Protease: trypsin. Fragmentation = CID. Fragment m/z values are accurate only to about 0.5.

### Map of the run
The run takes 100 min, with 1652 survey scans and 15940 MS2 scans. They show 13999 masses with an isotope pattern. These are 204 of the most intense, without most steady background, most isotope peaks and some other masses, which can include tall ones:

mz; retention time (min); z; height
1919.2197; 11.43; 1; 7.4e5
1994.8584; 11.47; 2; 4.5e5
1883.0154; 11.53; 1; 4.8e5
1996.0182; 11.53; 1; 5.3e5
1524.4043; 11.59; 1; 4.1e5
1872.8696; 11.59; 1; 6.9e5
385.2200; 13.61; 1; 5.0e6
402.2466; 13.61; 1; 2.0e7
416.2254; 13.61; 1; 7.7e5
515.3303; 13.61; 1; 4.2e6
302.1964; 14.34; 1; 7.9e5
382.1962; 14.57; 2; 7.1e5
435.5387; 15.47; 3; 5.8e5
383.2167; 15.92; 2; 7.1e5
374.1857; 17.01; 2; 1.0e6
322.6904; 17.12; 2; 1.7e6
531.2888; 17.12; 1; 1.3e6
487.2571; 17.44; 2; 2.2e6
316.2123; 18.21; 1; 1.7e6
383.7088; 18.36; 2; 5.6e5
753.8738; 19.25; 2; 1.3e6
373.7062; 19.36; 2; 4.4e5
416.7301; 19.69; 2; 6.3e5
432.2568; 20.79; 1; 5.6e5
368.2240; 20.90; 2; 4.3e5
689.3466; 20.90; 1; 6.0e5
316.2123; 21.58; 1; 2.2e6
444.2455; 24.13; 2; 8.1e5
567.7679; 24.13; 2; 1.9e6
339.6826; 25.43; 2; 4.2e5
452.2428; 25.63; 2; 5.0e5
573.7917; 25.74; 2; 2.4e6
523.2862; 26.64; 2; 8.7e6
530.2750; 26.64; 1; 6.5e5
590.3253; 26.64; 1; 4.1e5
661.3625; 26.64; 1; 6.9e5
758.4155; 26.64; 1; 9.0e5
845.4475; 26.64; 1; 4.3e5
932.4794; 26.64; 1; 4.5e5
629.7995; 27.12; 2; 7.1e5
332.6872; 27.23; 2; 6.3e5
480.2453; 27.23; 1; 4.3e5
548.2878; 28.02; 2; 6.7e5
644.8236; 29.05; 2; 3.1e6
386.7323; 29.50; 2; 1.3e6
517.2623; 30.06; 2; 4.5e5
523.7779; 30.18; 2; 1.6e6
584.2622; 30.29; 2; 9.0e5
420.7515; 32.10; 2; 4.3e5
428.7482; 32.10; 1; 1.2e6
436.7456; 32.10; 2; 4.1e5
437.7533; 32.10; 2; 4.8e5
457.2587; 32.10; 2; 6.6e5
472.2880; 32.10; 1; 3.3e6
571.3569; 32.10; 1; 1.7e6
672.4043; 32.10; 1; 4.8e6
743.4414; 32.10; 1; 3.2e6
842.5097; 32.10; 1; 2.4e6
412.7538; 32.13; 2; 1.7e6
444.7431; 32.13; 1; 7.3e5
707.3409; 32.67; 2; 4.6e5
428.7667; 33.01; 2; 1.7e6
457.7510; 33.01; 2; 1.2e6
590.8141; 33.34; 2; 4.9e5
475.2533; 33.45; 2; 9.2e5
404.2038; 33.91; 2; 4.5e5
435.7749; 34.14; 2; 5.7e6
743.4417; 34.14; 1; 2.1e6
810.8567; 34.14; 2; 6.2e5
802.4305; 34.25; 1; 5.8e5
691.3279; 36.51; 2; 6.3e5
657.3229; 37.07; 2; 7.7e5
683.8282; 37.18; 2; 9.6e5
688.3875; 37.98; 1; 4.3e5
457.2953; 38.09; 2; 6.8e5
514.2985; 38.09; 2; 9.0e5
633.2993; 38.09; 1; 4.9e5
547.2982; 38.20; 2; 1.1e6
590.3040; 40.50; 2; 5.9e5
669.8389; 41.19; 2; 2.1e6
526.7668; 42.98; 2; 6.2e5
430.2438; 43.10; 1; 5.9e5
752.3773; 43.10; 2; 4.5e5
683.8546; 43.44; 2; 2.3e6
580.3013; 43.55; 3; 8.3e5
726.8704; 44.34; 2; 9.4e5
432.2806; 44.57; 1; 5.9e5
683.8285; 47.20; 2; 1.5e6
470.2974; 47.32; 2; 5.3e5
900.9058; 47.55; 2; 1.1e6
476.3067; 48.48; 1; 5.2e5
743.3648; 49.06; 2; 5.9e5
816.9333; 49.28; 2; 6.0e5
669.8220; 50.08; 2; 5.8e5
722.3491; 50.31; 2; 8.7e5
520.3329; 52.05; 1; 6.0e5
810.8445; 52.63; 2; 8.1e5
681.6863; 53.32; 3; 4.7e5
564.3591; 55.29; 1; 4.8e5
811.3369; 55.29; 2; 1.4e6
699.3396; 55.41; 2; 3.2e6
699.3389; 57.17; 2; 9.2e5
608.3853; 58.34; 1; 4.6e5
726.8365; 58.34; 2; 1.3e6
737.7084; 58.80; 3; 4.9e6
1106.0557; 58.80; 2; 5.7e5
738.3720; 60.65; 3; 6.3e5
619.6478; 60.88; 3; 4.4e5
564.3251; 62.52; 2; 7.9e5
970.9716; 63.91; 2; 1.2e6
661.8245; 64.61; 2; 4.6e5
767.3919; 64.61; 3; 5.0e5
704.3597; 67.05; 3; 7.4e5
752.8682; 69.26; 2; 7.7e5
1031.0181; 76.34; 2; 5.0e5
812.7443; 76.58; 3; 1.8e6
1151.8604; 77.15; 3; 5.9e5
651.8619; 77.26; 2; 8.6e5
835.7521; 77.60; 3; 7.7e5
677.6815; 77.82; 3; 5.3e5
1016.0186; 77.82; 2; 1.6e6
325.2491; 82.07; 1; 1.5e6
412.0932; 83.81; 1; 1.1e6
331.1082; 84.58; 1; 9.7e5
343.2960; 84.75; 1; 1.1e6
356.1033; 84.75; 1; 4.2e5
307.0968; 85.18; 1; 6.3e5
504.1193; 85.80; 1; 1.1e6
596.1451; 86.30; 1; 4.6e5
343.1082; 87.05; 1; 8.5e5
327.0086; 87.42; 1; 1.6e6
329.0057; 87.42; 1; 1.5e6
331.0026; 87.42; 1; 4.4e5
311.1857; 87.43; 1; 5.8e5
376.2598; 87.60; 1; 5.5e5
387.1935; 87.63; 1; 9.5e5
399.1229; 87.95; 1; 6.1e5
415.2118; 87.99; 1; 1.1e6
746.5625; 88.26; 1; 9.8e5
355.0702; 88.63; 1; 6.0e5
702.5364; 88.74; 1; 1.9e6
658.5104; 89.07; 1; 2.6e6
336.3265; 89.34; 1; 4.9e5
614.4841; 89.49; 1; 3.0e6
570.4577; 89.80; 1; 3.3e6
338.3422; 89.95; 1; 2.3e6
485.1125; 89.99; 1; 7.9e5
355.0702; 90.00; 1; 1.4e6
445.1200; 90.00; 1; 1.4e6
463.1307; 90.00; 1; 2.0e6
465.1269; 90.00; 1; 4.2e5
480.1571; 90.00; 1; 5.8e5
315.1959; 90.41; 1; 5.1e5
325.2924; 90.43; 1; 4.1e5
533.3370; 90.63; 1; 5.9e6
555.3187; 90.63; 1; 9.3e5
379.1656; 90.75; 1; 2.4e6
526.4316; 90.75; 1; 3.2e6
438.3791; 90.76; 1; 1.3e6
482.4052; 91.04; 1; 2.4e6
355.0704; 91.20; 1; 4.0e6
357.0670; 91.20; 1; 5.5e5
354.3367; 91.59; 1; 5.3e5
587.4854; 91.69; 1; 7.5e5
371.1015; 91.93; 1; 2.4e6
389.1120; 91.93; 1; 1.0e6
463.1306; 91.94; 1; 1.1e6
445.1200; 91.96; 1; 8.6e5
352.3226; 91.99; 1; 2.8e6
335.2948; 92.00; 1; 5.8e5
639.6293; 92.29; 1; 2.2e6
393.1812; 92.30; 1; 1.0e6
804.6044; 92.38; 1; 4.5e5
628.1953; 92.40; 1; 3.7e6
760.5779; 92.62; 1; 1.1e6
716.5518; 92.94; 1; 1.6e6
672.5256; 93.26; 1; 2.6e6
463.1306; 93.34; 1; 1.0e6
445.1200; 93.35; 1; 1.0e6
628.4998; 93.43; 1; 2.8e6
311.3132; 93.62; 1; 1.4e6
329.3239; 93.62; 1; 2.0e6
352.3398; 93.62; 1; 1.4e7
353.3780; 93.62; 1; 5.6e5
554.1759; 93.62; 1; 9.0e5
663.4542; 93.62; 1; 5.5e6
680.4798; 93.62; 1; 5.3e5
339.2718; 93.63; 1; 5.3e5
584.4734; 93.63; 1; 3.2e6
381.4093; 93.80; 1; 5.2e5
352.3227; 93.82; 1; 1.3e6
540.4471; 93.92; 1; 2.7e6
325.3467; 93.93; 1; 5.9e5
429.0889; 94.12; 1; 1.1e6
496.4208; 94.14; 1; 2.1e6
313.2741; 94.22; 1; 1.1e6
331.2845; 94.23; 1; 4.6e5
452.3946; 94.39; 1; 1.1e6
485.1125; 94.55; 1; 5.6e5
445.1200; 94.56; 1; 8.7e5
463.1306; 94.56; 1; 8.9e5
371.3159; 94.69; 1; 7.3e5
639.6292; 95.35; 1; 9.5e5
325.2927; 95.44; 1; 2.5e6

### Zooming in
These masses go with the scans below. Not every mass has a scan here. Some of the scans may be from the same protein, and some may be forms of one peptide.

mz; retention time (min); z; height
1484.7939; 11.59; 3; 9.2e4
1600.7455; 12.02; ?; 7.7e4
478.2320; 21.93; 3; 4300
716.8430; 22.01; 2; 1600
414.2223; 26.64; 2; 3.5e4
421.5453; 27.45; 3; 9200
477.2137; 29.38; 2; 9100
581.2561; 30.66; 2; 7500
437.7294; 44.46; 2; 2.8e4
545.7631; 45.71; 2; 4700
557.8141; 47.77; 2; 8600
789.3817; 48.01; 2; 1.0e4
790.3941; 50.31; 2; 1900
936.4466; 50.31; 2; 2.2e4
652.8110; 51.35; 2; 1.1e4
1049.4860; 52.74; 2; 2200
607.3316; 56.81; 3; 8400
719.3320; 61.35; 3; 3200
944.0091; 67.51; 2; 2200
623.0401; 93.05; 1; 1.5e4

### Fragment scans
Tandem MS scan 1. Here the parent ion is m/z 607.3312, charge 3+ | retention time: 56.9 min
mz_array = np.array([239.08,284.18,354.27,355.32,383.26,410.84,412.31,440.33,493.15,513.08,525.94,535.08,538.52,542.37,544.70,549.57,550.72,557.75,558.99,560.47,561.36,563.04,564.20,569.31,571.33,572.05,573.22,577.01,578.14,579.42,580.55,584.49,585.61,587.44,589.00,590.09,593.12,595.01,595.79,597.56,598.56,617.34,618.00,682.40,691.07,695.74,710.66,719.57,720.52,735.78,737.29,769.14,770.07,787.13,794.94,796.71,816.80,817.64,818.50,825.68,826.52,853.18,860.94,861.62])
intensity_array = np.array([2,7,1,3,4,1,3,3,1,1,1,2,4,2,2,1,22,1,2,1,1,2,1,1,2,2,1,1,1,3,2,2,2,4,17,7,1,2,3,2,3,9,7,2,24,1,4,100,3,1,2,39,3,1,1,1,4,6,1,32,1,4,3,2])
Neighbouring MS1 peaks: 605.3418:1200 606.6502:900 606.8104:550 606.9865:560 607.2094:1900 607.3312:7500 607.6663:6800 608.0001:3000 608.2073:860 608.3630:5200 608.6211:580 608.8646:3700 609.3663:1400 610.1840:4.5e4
Labelled peaks:
- 538.52: y9++
- 589.00: y10++ +T
- 617.34: y11++ +G
- 691.07: y12++ +F
- 719.57: y13++ +G
- 769.14: y14++ +V
- 825.68: y15++ +L
- 550.72: y15+++
- 860.94: y16++ +A
- 284.18: b3 +VAL
- 383.26: b4 +V
- 440.33: b5 +G
- 587.44: b6 +F
Assignment: VALVGFGTFSVNERPAR
Assignment confidence: 0.99
Protein: DNA-binding protein HU-beta (PRMUPPPA20_28250, A0A1M7IKB6, Xylanibacter ruminicola)

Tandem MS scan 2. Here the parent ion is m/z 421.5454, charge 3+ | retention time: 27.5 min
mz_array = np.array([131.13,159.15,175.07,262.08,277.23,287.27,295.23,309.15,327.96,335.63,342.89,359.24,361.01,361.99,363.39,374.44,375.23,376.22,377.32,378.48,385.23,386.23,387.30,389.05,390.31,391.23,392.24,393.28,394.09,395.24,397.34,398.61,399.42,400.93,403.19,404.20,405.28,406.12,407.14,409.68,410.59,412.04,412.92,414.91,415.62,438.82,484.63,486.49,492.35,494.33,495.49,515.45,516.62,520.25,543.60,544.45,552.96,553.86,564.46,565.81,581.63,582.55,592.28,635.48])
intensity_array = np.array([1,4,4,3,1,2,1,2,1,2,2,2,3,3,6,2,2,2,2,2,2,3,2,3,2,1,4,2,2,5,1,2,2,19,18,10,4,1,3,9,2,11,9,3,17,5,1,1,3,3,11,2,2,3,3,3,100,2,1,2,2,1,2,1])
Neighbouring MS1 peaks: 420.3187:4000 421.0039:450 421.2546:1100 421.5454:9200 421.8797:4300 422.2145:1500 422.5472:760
Labelled peaks:
- 175.07: y1 +R
- 262.08: y2 +S
- 520.25: y4 +EE
- 438.82: y7++ +KLD
- 495.49: y8++ +I
- 552.96: y9++ +D
- 159.15: b2 +GT
- 415.62: precursor-H2O+++
Assignment: GTDIKLDEESR
Assignment confidence: 0.99
Protein: Protein translocase subunit SecA (secA, A0A1M5ZS08, Butyrivibrio fibrisolvens)

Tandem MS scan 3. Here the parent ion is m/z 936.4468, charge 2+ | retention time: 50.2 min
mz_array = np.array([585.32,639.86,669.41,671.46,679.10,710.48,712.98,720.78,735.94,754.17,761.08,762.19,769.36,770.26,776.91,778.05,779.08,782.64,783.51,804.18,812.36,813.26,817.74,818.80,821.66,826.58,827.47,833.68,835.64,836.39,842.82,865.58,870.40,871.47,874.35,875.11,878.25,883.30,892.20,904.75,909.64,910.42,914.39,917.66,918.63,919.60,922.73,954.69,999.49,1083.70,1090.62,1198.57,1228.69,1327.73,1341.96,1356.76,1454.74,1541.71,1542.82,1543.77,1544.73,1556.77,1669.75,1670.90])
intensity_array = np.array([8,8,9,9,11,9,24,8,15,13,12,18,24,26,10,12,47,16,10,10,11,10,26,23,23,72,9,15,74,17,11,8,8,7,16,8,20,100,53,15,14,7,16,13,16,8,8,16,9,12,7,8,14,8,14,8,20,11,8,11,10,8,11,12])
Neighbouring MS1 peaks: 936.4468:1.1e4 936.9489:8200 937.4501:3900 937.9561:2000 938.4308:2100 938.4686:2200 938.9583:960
Labelled peaks:
- 918.63: y8
- 1090.62: y10 +GD
- 1543.77: y14
- 669.41: b6
- 782.64: b7 +L
- 954.69: b9 +GD
- 1083.70: b10 +E
- 1198.57: b11 +D
- 1327.73: b12 +E
- 1556.77: b14 +ND
- 779.08: b14++
- 1669.75: b15 +I
- 835.64: b15++
- 892.20: b16++ +I
- 821.66: b8-H2O
- 826.58: b15-H2O++
- 883.30: b16-H2O++
- 783.51: b7 isotope
- 919.60: y8 isotope
- 1544.73: y14 isotope
- 1670.90: b15 isotope
Assignment: TVKPDQLGDEDENDIIA
Assignment confidence: 0.99
Protein: DNA segregation ATPase FtsK/SpoIIIE, S-DNA-T family (SAMN02745229_03257, A0A1M6C2L6, Butyrivibrio fibrisolvens)

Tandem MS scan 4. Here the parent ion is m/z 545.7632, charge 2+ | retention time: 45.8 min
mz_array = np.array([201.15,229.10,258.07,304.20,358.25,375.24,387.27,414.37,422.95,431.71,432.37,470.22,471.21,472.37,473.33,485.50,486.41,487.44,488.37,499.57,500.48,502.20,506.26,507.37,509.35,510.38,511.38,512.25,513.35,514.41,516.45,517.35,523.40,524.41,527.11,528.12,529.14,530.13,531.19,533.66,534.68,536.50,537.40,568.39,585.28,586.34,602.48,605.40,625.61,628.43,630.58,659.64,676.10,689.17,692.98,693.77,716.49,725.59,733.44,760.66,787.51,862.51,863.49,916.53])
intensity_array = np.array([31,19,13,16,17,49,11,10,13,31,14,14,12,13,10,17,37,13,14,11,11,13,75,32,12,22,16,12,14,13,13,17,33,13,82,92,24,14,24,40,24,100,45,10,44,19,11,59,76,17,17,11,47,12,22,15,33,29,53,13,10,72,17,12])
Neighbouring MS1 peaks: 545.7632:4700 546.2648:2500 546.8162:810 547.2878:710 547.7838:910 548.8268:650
Labelled peaks:
- 304.20: y2 +ER
- 375.24: y3 +A
- 506.26: y4 +M
- 605.40: y5 +V
- 733.44: y6 +Q
- 862.51: y7 +E
- 431.71: y7++
- 229.10: b2 +DI
- 358.25: b3 +E
- 486.41: b4 +Q
- 585.28: b5 +V
- 716.49: b6 +M
- 787.51: b7 +A
- 916.53: b8 +E
- 201.15: a2
- 488.37: y8++ or y4-H2O
- 536.50: precursor-H2O++
- 487.44: b4 isotope
- 507.37: y4 isotope
- 586.34: b5 isotope
- 863.49: y7 isotope
Assignment: DIEQVMAER
Assignment confidence: 0.99
Protein: DNA segregation ATPase FtsK/SpoIIIE, S-DNA-T family (SAMN02745229_03257, A0A1M6C2L6, Butyrivibrio fibrisolvens)

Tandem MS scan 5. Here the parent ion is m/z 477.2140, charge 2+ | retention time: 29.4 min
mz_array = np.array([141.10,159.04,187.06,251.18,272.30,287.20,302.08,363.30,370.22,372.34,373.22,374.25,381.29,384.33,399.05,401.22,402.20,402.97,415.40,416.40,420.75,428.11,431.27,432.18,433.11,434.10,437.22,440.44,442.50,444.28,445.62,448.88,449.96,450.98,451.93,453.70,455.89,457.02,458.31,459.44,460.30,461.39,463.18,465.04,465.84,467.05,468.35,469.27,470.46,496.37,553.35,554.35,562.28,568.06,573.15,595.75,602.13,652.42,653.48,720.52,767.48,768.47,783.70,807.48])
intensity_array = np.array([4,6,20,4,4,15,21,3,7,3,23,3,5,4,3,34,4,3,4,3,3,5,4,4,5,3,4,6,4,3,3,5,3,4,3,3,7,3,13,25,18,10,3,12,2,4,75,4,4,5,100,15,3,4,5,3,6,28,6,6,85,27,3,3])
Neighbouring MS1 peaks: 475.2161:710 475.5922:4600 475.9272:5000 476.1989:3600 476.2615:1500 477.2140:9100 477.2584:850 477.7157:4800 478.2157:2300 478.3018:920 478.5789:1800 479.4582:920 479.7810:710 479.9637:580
Labelled peaks:
- 381.29: y3 +FSK
- 496.37: y4 +D
- 553.35: y5 +G
- 652.42: y6 +V
- 767.48: y7 +D
- 187.06: b2 +GE
- 302.08: b3 +D
- 401.22: b4 +V
- 458.31: b5 +G
- 807.48: b8 +DFS
- 363.30: y3-H2O
- 373.22: a4
- 468.35: precursor-H2O++
- 402.20: b4 isotope
- 554.35: y5 isotope
- 653.48: y6 isotope
- 768.47: y7 isotope
Assignment: GEDVGDFSK
Assignment confidence: 0.99
Protein: Protein translocase subunit SecA (secA, A0A1M5ZS08, Butyrivibrio fibrisolvens)

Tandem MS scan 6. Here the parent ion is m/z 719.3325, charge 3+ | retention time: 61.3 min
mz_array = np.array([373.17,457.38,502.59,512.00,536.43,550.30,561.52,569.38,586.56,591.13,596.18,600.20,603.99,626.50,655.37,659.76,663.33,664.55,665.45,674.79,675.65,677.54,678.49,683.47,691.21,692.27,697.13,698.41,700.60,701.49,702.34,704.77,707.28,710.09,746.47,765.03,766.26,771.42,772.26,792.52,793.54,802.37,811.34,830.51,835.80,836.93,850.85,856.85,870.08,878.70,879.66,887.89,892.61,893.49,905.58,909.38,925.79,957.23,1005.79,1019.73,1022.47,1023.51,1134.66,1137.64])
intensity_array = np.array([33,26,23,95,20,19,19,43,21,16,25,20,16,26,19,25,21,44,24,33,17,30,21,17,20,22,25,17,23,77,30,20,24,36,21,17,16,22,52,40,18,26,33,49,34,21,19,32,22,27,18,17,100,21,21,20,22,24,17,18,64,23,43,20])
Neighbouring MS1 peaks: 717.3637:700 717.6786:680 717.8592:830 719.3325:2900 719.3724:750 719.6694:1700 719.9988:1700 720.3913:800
Labelled peaks:
- 373.17: y3 +PEK
- 536.43: y4 +Y
- 1022.47: y8
- 512.00: y8++
- 1137.64: y9 +D
- 569.38: y9++
- 626.50: y10++ +N
- 550.30: b4
- 663.33: b5 +I
- 792.52: b6 +E
- 905.58: b7 +L
- 1019.73: b8 +N
- 1134.66: b9 +D
- 746.47: b12++ +PLM(ox)
- 811.34: b13++ +E
- 892.61: b14++ +Y
- 1005.79: b16++ +PE
- 793.54: b6 isotope
- 1023.51: y8 isotope
Assignment: DRDYIELNDPLM(ox)EYPEK
Assignment confidence: 0.99
Protein: DNA segregation ATPase FtsK/SpoIIIE, S-DNA-T family (SAMN02745229_03257, A0A1M6C2L6, Butyrivibrio fibrisolvens)

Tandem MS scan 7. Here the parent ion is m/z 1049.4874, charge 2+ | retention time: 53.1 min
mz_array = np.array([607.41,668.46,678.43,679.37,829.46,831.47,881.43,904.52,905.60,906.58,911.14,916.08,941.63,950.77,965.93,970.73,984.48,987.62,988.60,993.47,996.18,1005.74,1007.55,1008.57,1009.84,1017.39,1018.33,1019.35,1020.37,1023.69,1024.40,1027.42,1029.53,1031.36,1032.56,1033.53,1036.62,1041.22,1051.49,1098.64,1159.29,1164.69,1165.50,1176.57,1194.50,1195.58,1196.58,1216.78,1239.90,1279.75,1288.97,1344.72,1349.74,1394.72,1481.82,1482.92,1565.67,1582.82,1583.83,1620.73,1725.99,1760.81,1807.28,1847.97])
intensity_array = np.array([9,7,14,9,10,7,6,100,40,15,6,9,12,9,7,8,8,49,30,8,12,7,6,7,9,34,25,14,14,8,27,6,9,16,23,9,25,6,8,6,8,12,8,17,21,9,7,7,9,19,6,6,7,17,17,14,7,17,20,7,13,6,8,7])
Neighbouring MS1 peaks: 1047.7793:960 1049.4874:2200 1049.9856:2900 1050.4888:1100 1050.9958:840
Labelled peaks:
- 607.41: y5
- 678.43: y6 +A
- 904.52: y8 +PE
- 1051.49: y9 +M(ox)
- 1164.69: y10 +I
- 1279.75: y11 +D
- 1394.72: y12 +D
- 1481.82: y13 +S
- 1582.82: y14 +T
- 1194.50: b11
- 1029.53: b10-H2O
- 1176.57: b11-H2O
- 905.60: y8 isotope
- 1165.50: y10 isotope
- 1195.58: b11 isotope
- 1482.92: y13 isotope
- 1583.83: y14 isotope
Assignment: LSEGETSDDIM(ox)PEAYAVVR
Assignment confidence: 0.99
Protein: Protein translocase subunit SecA (secA, A0A1M5ZS08, Butyrivibrio fibrisolvens)

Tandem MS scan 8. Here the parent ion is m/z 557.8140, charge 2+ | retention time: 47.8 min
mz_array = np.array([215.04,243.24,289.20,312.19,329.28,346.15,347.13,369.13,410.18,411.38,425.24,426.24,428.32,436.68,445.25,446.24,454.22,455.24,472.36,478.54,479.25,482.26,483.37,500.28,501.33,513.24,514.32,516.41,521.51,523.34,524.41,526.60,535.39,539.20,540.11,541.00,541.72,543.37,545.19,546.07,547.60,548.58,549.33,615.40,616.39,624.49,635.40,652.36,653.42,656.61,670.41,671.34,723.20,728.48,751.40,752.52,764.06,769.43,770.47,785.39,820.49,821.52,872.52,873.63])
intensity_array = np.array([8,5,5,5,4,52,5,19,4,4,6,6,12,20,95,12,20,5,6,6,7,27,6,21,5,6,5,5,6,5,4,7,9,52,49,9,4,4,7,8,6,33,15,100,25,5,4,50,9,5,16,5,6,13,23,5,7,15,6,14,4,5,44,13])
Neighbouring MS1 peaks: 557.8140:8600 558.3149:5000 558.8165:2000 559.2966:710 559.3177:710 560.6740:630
Labelled peaks:
- 289.20: y2 +NR
- 346.15: y3 +G
- 445.25: y4 +V
- 615.40: y6 +GI
- 728.48: y7 +L
- 785.39: y8 +G
- 872.52: y9 +S
- 436.68: y9++
- 243.24: b2 +EI
- 500.28: b5 +SGL
- 670.41: b7 +GI
- 769.43: b8 +V
- 312.19: b3-H2O
- 369.13: b4-H2O
- 482.26: b5-H2O
- 539.20: b6-H2O
- 652.36: b7-H2O
- 751.40: b8-H2O
- 215.04: a2
- 548.58: precursor-H2O++
- 446.24: y4 isotope
- 483.37: b5-H2O isotope
- 501.33: b5 isotope
- 616.39: y6 isotope
- 653.42: b7-H2O isotope
- 671.34: b7 isotope
- 752.52: b8-H2O isotope
- 770.47: b8 isotope
- 873.63: y9 isotope
Assignment: EISGLGIVGNR
Assignment confidence: 0.99
Protein: DNA segregation ATPase FtsK/SpoIIIE, S-DNA-T family (SAMN02745229_03257, A0A1M6C2L6, Butyrivibrio fibrisolvens)

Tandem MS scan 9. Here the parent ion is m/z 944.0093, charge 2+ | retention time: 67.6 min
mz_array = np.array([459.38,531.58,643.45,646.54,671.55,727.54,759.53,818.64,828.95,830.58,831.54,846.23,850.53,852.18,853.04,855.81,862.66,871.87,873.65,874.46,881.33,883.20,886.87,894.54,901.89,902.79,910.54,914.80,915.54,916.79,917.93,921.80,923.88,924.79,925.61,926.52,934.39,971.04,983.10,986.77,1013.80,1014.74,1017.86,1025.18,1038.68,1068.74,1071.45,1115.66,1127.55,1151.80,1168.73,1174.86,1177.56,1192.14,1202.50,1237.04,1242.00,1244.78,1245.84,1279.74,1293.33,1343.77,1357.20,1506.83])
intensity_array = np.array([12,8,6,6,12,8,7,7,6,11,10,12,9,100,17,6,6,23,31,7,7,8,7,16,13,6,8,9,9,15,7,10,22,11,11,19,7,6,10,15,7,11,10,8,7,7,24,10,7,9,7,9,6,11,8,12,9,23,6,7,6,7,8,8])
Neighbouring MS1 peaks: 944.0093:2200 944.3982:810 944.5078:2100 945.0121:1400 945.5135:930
Labelled peaks:
- 531.58: y5
- 646.54: y6 +D
- 759.53: y7 +I
- 873.65: y8 +N
- 986.77: y9 +I
- 1115.66: y10 +E
- 1244.78: y11 +E
- 1343.77: y12 +V
- 1506.83: y13 +Y
- 852.18: y15++ +PV
- 643.45: b6
- 1014.74: b9 +EEI
- 874.46: y8 isotope
- 1245.84: y11 isotope
Assignment: LAPVYVEEINIDSSLPK
Assignment confidence: 0.99
Protein: DNA segregation ATPase FtsK/SpoIIIE, S-DNA-T family (SAMN02745229_03257, A0A1M6C2L6, Butyrivibrio fibrisolvens)

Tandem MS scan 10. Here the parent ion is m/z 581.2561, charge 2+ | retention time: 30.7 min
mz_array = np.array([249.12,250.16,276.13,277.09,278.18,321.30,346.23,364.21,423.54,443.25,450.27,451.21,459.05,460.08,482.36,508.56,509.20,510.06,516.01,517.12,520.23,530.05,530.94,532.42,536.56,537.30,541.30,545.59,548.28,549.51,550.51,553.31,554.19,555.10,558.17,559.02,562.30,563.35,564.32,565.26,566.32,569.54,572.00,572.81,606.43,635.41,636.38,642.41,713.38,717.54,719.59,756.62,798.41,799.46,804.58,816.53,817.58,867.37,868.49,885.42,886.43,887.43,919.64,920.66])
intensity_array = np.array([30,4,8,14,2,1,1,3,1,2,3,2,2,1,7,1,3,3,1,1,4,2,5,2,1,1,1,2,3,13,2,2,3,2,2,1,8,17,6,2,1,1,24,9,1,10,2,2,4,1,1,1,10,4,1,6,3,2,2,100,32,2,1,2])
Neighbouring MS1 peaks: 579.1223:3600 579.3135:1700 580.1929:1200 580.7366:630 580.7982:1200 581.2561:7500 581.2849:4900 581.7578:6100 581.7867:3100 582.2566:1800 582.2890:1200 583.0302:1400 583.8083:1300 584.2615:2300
Labelled peaks:
- 276.13: y2 +TR
- 520.23: y4 +ED
- 635.41: y5 +D
- 798.41: y6 +Y
- 885.42: y7 +S
- 443.25: y7++
- 277.09: b2 +YI
- 364.21: b3 +S
- 642.41: b5 +YD
- 867.37: y7-H2O
- 509.20: b4-H2O
- 249.12: a2
- 572.00: precursor-H2O++
- 636.38: y5 isotope
- 799.46: y6 isotope
Assignment: YISYDEDTR
Assignment confidence: 0.99
Protein: DNA segregation ATPase FtsK/SpoIIIE, S-DNA-T family (SAMN02745229_03257, A0A1M6C2L6, Butyrivibrio fibrisolvens)

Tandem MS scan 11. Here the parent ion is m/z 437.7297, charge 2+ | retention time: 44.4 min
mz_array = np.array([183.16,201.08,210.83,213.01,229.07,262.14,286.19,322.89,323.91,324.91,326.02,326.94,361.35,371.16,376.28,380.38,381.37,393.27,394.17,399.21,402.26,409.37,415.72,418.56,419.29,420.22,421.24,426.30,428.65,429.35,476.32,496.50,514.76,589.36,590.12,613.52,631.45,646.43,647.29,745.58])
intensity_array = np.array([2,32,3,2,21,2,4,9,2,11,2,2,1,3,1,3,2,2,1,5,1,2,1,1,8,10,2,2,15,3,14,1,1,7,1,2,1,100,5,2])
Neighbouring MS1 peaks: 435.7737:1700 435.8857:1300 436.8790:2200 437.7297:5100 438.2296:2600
Labelled peaks:
- 476.32: y4
- 589.36: y5 +I
- 646.43: y6 +G
- 380.38: y7++ +L
- 229.07: b2 +DL
- 286.19: b3 +G
- 399.21: b4 +I
- 201.08: a2
- 428.65: precursor-H2O++
- 647.29: y6 isotope
Assignment: DLGIDVDK
Assignment confidence: 0.99
Protein: Acetyl-CoA acetyltransferase (SAMN02745229_03523, A0A1M6DGJ6, Butyrivibrio fibrisolvens)

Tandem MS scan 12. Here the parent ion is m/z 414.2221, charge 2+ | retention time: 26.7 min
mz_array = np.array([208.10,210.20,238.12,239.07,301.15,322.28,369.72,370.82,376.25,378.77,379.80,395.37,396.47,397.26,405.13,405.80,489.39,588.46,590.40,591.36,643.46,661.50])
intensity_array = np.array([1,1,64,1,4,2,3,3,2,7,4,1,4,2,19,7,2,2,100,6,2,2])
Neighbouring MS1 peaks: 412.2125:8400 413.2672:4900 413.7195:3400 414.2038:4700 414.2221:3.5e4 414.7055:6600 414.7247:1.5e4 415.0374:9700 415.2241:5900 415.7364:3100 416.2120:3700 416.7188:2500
Labelled peaks: no ion series assigned
Assignment: unassigned

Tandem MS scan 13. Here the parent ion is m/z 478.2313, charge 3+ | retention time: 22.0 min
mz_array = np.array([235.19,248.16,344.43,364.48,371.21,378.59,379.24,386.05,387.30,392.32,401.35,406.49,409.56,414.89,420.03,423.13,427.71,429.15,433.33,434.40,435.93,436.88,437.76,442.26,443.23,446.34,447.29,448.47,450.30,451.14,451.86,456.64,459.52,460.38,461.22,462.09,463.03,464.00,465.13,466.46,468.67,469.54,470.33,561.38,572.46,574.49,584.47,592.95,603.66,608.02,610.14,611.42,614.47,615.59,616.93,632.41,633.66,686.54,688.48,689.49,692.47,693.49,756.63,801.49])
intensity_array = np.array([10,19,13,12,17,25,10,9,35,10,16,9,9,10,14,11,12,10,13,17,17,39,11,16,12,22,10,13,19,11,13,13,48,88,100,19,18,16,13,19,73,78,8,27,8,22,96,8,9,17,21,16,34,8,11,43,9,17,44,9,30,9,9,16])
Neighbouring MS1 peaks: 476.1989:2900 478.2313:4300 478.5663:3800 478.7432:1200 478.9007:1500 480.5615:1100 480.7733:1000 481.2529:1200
Labelled peaks:
- 248.16: y2 +TK
- 460.38: y4 +PD
- 561.38: y5 +T
- 632.41: y6 +A
- 616.93: y11++
- 688.48: b6
- 801.49: b7 +I
- 401.35: b7++
- 436.88: b8++ +A
- 584.47: b11-H2O++
- 689.49: b6 isotope
Assignment: AEKDDEIATPDTK
Assignment confidence: 0.99
Protein: ATP-dependent zinc metalloprotease FtsH (ftsH, A0A1M6BSJ0, Butyrivibrio fibrisolvens)

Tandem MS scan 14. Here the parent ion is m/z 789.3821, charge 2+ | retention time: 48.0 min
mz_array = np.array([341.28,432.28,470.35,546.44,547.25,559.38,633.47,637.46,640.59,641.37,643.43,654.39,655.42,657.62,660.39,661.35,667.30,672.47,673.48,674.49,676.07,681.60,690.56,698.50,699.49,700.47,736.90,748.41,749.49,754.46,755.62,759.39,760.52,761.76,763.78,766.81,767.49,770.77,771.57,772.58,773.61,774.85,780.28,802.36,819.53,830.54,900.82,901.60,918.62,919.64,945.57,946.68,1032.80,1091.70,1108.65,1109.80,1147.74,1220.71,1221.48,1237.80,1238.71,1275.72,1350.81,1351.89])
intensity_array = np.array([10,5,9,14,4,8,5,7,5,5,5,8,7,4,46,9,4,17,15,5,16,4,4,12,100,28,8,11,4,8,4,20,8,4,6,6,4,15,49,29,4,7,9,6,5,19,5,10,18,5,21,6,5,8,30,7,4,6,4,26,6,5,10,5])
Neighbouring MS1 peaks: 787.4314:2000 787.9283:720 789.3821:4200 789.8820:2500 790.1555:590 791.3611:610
Labelled peaks:
- 432.28: y3 +EQR
- 546.44: y4 +N
- 660.39: y5 +N
- 759.39: y6 +V
- 830.54: y7 +A
- 945.57: y8 +D
- 1108.65: y9 +Y
- 1237.80: y10 +E
- 1350.81: y11 +L
- 676.07: y11++
- 341.28: b3 +NLL
- 470.35: b4 +E
- 633.47: b5 +Y
- 748.41: b6 +D
- 819.53: b7 +A
- 918.62: b8 +V
- 1275.72: b11 +NNE
- 643.43: y5-NH3
- 1220.71: y10-NH3
- 901.60: b8-NH3
- 780.28: precursor-H2O++
- 547.25: y4 isotope
- 661.35: y5 isotope
- 749.49: b6 isotope
- 760.52: y6 isotope
- 919.64: b8 isotope
- 946.68: y8 isotope
- 1109.80: y9 isotope
- 1238.71: y10 isotope
- 1351.89: y11 isotope
Assignment: NLLEYDAVNNEQR
Assignment confidence: 0.99
Protein: Protein translocase subunit SecA (secA, A0A1M5ZS08, Butyrivibrio fibrisolvens)

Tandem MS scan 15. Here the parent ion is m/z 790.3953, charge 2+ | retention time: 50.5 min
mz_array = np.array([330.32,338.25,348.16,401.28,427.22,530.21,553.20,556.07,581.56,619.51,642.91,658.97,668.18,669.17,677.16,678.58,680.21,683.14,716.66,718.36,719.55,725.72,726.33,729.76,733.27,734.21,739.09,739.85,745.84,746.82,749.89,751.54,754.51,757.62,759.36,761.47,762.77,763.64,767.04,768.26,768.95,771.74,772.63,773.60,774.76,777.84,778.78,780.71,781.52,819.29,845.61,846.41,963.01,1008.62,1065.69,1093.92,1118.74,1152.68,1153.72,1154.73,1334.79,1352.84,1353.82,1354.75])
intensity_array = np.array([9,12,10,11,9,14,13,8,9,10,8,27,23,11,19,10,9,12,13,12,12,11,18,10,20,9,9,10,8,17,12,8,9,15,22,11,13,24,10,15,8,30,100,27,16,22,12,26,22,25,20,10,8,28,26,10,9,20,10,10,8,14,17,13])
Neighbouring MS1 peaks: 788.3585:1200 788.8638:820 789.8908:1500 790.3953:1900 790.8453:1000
Labelled peaks:
- 338.25: y2 +YR
- 845.61: y7
- 1008.62: y8 +Y
- 1065.69: y9 +G
- 1152.68: y10 +S
- 1352.84: y12 +AE
- 677.16: y12++
- 1334.79: y12-H2O
- 1153.72: y10 isotope
Assignment: ILAESGYGSYSIYR with an M+1 precursor
Assignment confidence: 0.99
Protein: DNA segregation ATPase FtsK/SpoIIIE, S-DNA-T family (SAMN02745229_03257, A0A1M6C2L6, Butyrivibrio fibrisolvens)

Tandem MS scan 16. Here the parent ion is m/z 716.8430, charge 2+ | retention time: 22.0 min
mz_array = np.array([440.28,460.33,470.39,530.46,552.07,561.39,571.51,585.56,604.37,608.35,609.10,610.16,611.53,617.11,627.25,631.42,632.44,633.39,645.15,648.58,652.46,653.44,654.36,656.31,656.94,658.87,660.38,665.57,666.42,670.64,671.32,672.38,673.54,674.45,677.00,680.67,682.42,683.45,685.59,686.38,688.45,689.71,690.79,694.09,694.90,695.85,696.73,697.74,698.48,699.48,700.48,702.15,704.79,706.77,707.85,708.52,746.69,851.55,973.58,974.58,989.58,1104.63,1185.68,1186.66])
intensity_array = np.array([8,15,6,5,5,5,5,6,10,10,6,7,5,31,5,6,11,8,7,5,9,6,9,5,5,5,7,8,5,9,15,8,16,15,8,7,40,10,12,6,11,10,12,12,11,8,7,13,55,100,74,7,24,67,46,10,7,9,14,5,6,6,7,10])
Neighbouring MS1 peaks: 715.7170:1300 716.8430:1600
Same neutral mass as scan 13, at another charge and at about the same time. The peaks in common include that scan's b6, y4, y5, y6 and y11++.
Labelled peaks:
- 460.33: y4
- 561.39: y5 +T
- 632.44: y6 +A
- 989.58: y9 +DEI
- 1104.63: y10 +D
- 617.11: y11++ +K
- 688.45: b6
- 973.58: b9 +IAT
- 1185.68: b11 +PD
- 671.32: b6-NH3
- 660.38: a6
- 672.38: b6-NH3 isotope
- 974.58: b9 isotope
Assignment: AEKDDEIATPDTK
Assignment confidence: 0.99
Protein: ATP-dependent zinc metalloprotease FtsH (ftsH, A0A1M6BSJ0, Butyrivibrio fibrisolvens)

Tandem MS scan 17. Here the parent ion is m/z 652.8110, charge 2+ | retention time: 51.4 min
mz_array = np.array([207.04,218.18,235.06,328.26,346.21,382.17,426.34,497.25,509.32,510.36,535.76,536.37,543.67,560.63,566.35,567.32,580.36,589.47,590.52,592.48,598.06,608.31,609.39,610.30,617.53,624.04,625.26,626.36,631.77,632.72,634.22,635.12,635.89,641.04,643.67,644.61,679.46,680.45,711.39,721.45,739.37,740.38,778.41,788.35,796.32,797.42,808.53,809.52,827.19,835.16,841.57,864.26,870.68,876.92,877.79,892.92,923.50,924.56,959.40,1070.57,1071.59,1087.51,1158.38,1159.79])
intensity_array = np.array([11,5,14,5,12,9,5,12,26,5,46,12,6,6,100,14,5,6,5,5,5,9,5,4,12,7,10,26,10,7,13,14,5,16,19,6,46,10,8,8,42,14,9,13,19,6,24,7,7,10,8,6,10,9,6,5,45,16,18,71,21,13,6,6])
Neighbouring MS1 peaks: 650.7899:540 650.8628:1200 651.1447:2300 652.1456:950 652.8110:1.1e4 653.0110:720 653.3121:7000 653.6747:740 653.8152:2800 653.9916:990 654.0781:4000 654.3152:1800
Labelled peaks:
- 218.18: y2 +AK
- 346.21: y3 +Q
- 509.32: y4 +Y
- 566.35: y5 +G
- 679.46: y6 +I
- 808.53: y7 +E
- 923.50: y8 +D
- 1070.57: y9 +F
- 535.76: y9++
- 617.53: y10++ +Y
- 235.06: b2 +AY
- 382.17: b3 +F
- 497.25: b4 +D
- 626.36: b5 +E
- 739.37: b6 +I
- 796.32: b7 +G
- 959.40: b8 +Y
- 1087.51: b9 +Q
- 328.26: y3-H2O
- 608.31: b5-H2O
- 721.45: b6-H2O
- 778.41: b7-H2O
- 207.04: a2
- 711.39: a6
- 643.67: precursor-H2O++
- 510.36: y4 isotope
- 567.32: y5 isotope
- 609.39: b5-H2O isotope
- 680.45: y6 isotope
- 740.38: b6 isotope
- 797.42: b7 isotope
- 809.52: y7 isotope
- 924.56: y8 isotope
- 1071.59: y9 isotope
Assignment: AYFDEIGYQAK
Assignment confidence: 0.99
Protein: DNA segregation ATPase FtsK/SpoIIIE, S-DNA-T family (SAMN02745229_03257, A0A1M6C2L6, Butyrivibrio fibrisolvens)

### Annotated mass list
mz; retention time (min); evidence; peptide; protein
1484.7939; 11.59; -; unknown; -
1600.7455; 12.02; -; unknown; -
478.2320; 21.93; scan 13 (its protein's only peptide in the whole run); AEKDDEIATPDTK; ftsH (rests on one peptide)
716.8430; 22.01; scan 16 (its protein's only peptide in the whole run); AEKDDEIATPDTK; ftsH (rests on one peptide)
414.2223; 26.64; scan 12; unknown; -
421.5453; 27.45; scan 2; GTDIKLDEESR; secA
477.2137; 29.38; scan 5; GEDVGDFSK; secA
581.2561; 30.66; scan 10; YISYDEDTR; DNA segregation ATPase FtsK/SpoIIIE, S-DNA-T family (A0A1M6C2L6)
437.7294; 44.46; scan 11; DLGIDVDK; Acetyl-CoA acetyltransferase (A0A1M6DGJ6)
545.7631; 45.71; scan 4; DIEQVMAER; DNA segregation ATPase FtsK/SpoIIIE, S-DNA-T family (A0A1M6C2L6)
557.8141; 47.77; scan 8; EISGLGIVGNR; DNA segregation ATPase FtsK/SpoIIIE, S-DNA-T family (A0A1M6C2L6)
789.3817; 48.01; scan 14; NLLEYDAVNNEQR; secA
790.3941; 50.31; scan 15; ILAESGYGSYSIYR with an M+1 precursor; DNA segregation ATPase FtsK/SpoIIIE, S-DNA-T family (A0A1M6C2L6)
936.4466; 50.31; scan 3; TVKPDQLGDEDENDIIA; DNA segregation ATPase FtsK/SpoIIIE, S-DNA-T family (A0A1M6C2L6)
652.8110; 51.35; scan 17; AYFDEIGYQAK; DNA segregation ATPase FtsK/SpoIIIE, S-DNA-T family (A0A1M6C2L6)
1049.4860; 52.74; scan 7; LSEGETSDDIM(ox)PEAYAVVR; secA
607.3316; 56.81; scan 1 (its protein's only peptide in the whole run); VALVGFGTFSVNERPAR; DNA-binding protein HU-beta (A0A1M7IKB6) (rests on one peptide)
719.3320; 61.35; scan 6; DRDYIELNDPLM(ox)EYPEK; DNA segregation ATPase FtsK/SpoIIIE, S-DNA-T family (A0A1M6C2L6)
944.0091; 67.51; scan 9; LAPVYVEEINIDSSLPK; DNA segregation ATPase FtsK/SpoIIIE, S-DNA-T family (A0A1M6C2L6)
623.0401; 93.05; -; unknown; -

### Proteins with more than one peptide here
- Scans 2, 5, 7 and 14: 4 peptides of Protein translocase subunit SecA (secA, A0A1M5ZS08, Butyrivibrio fibrisolvens). These scans cover residues 52-70, 247-255, 510-520 and 615-627 of its 858 residues.
- Scans 3, 4, 6, 8, 9, 10, 15 and 17: 8 peptides of DNA segregation ATPase FtsK/SpoIIIE, S-DNA-T family (SAMN02745229_03257, A0A1M6C2L6, Butyrivibrio fibrisolvens). These scans cover residues 402-418, 437-447, 502-510, 625-641, 1107-1120, 1273-1283, 1377-1385 and 1510-1526 of its 1526 residues.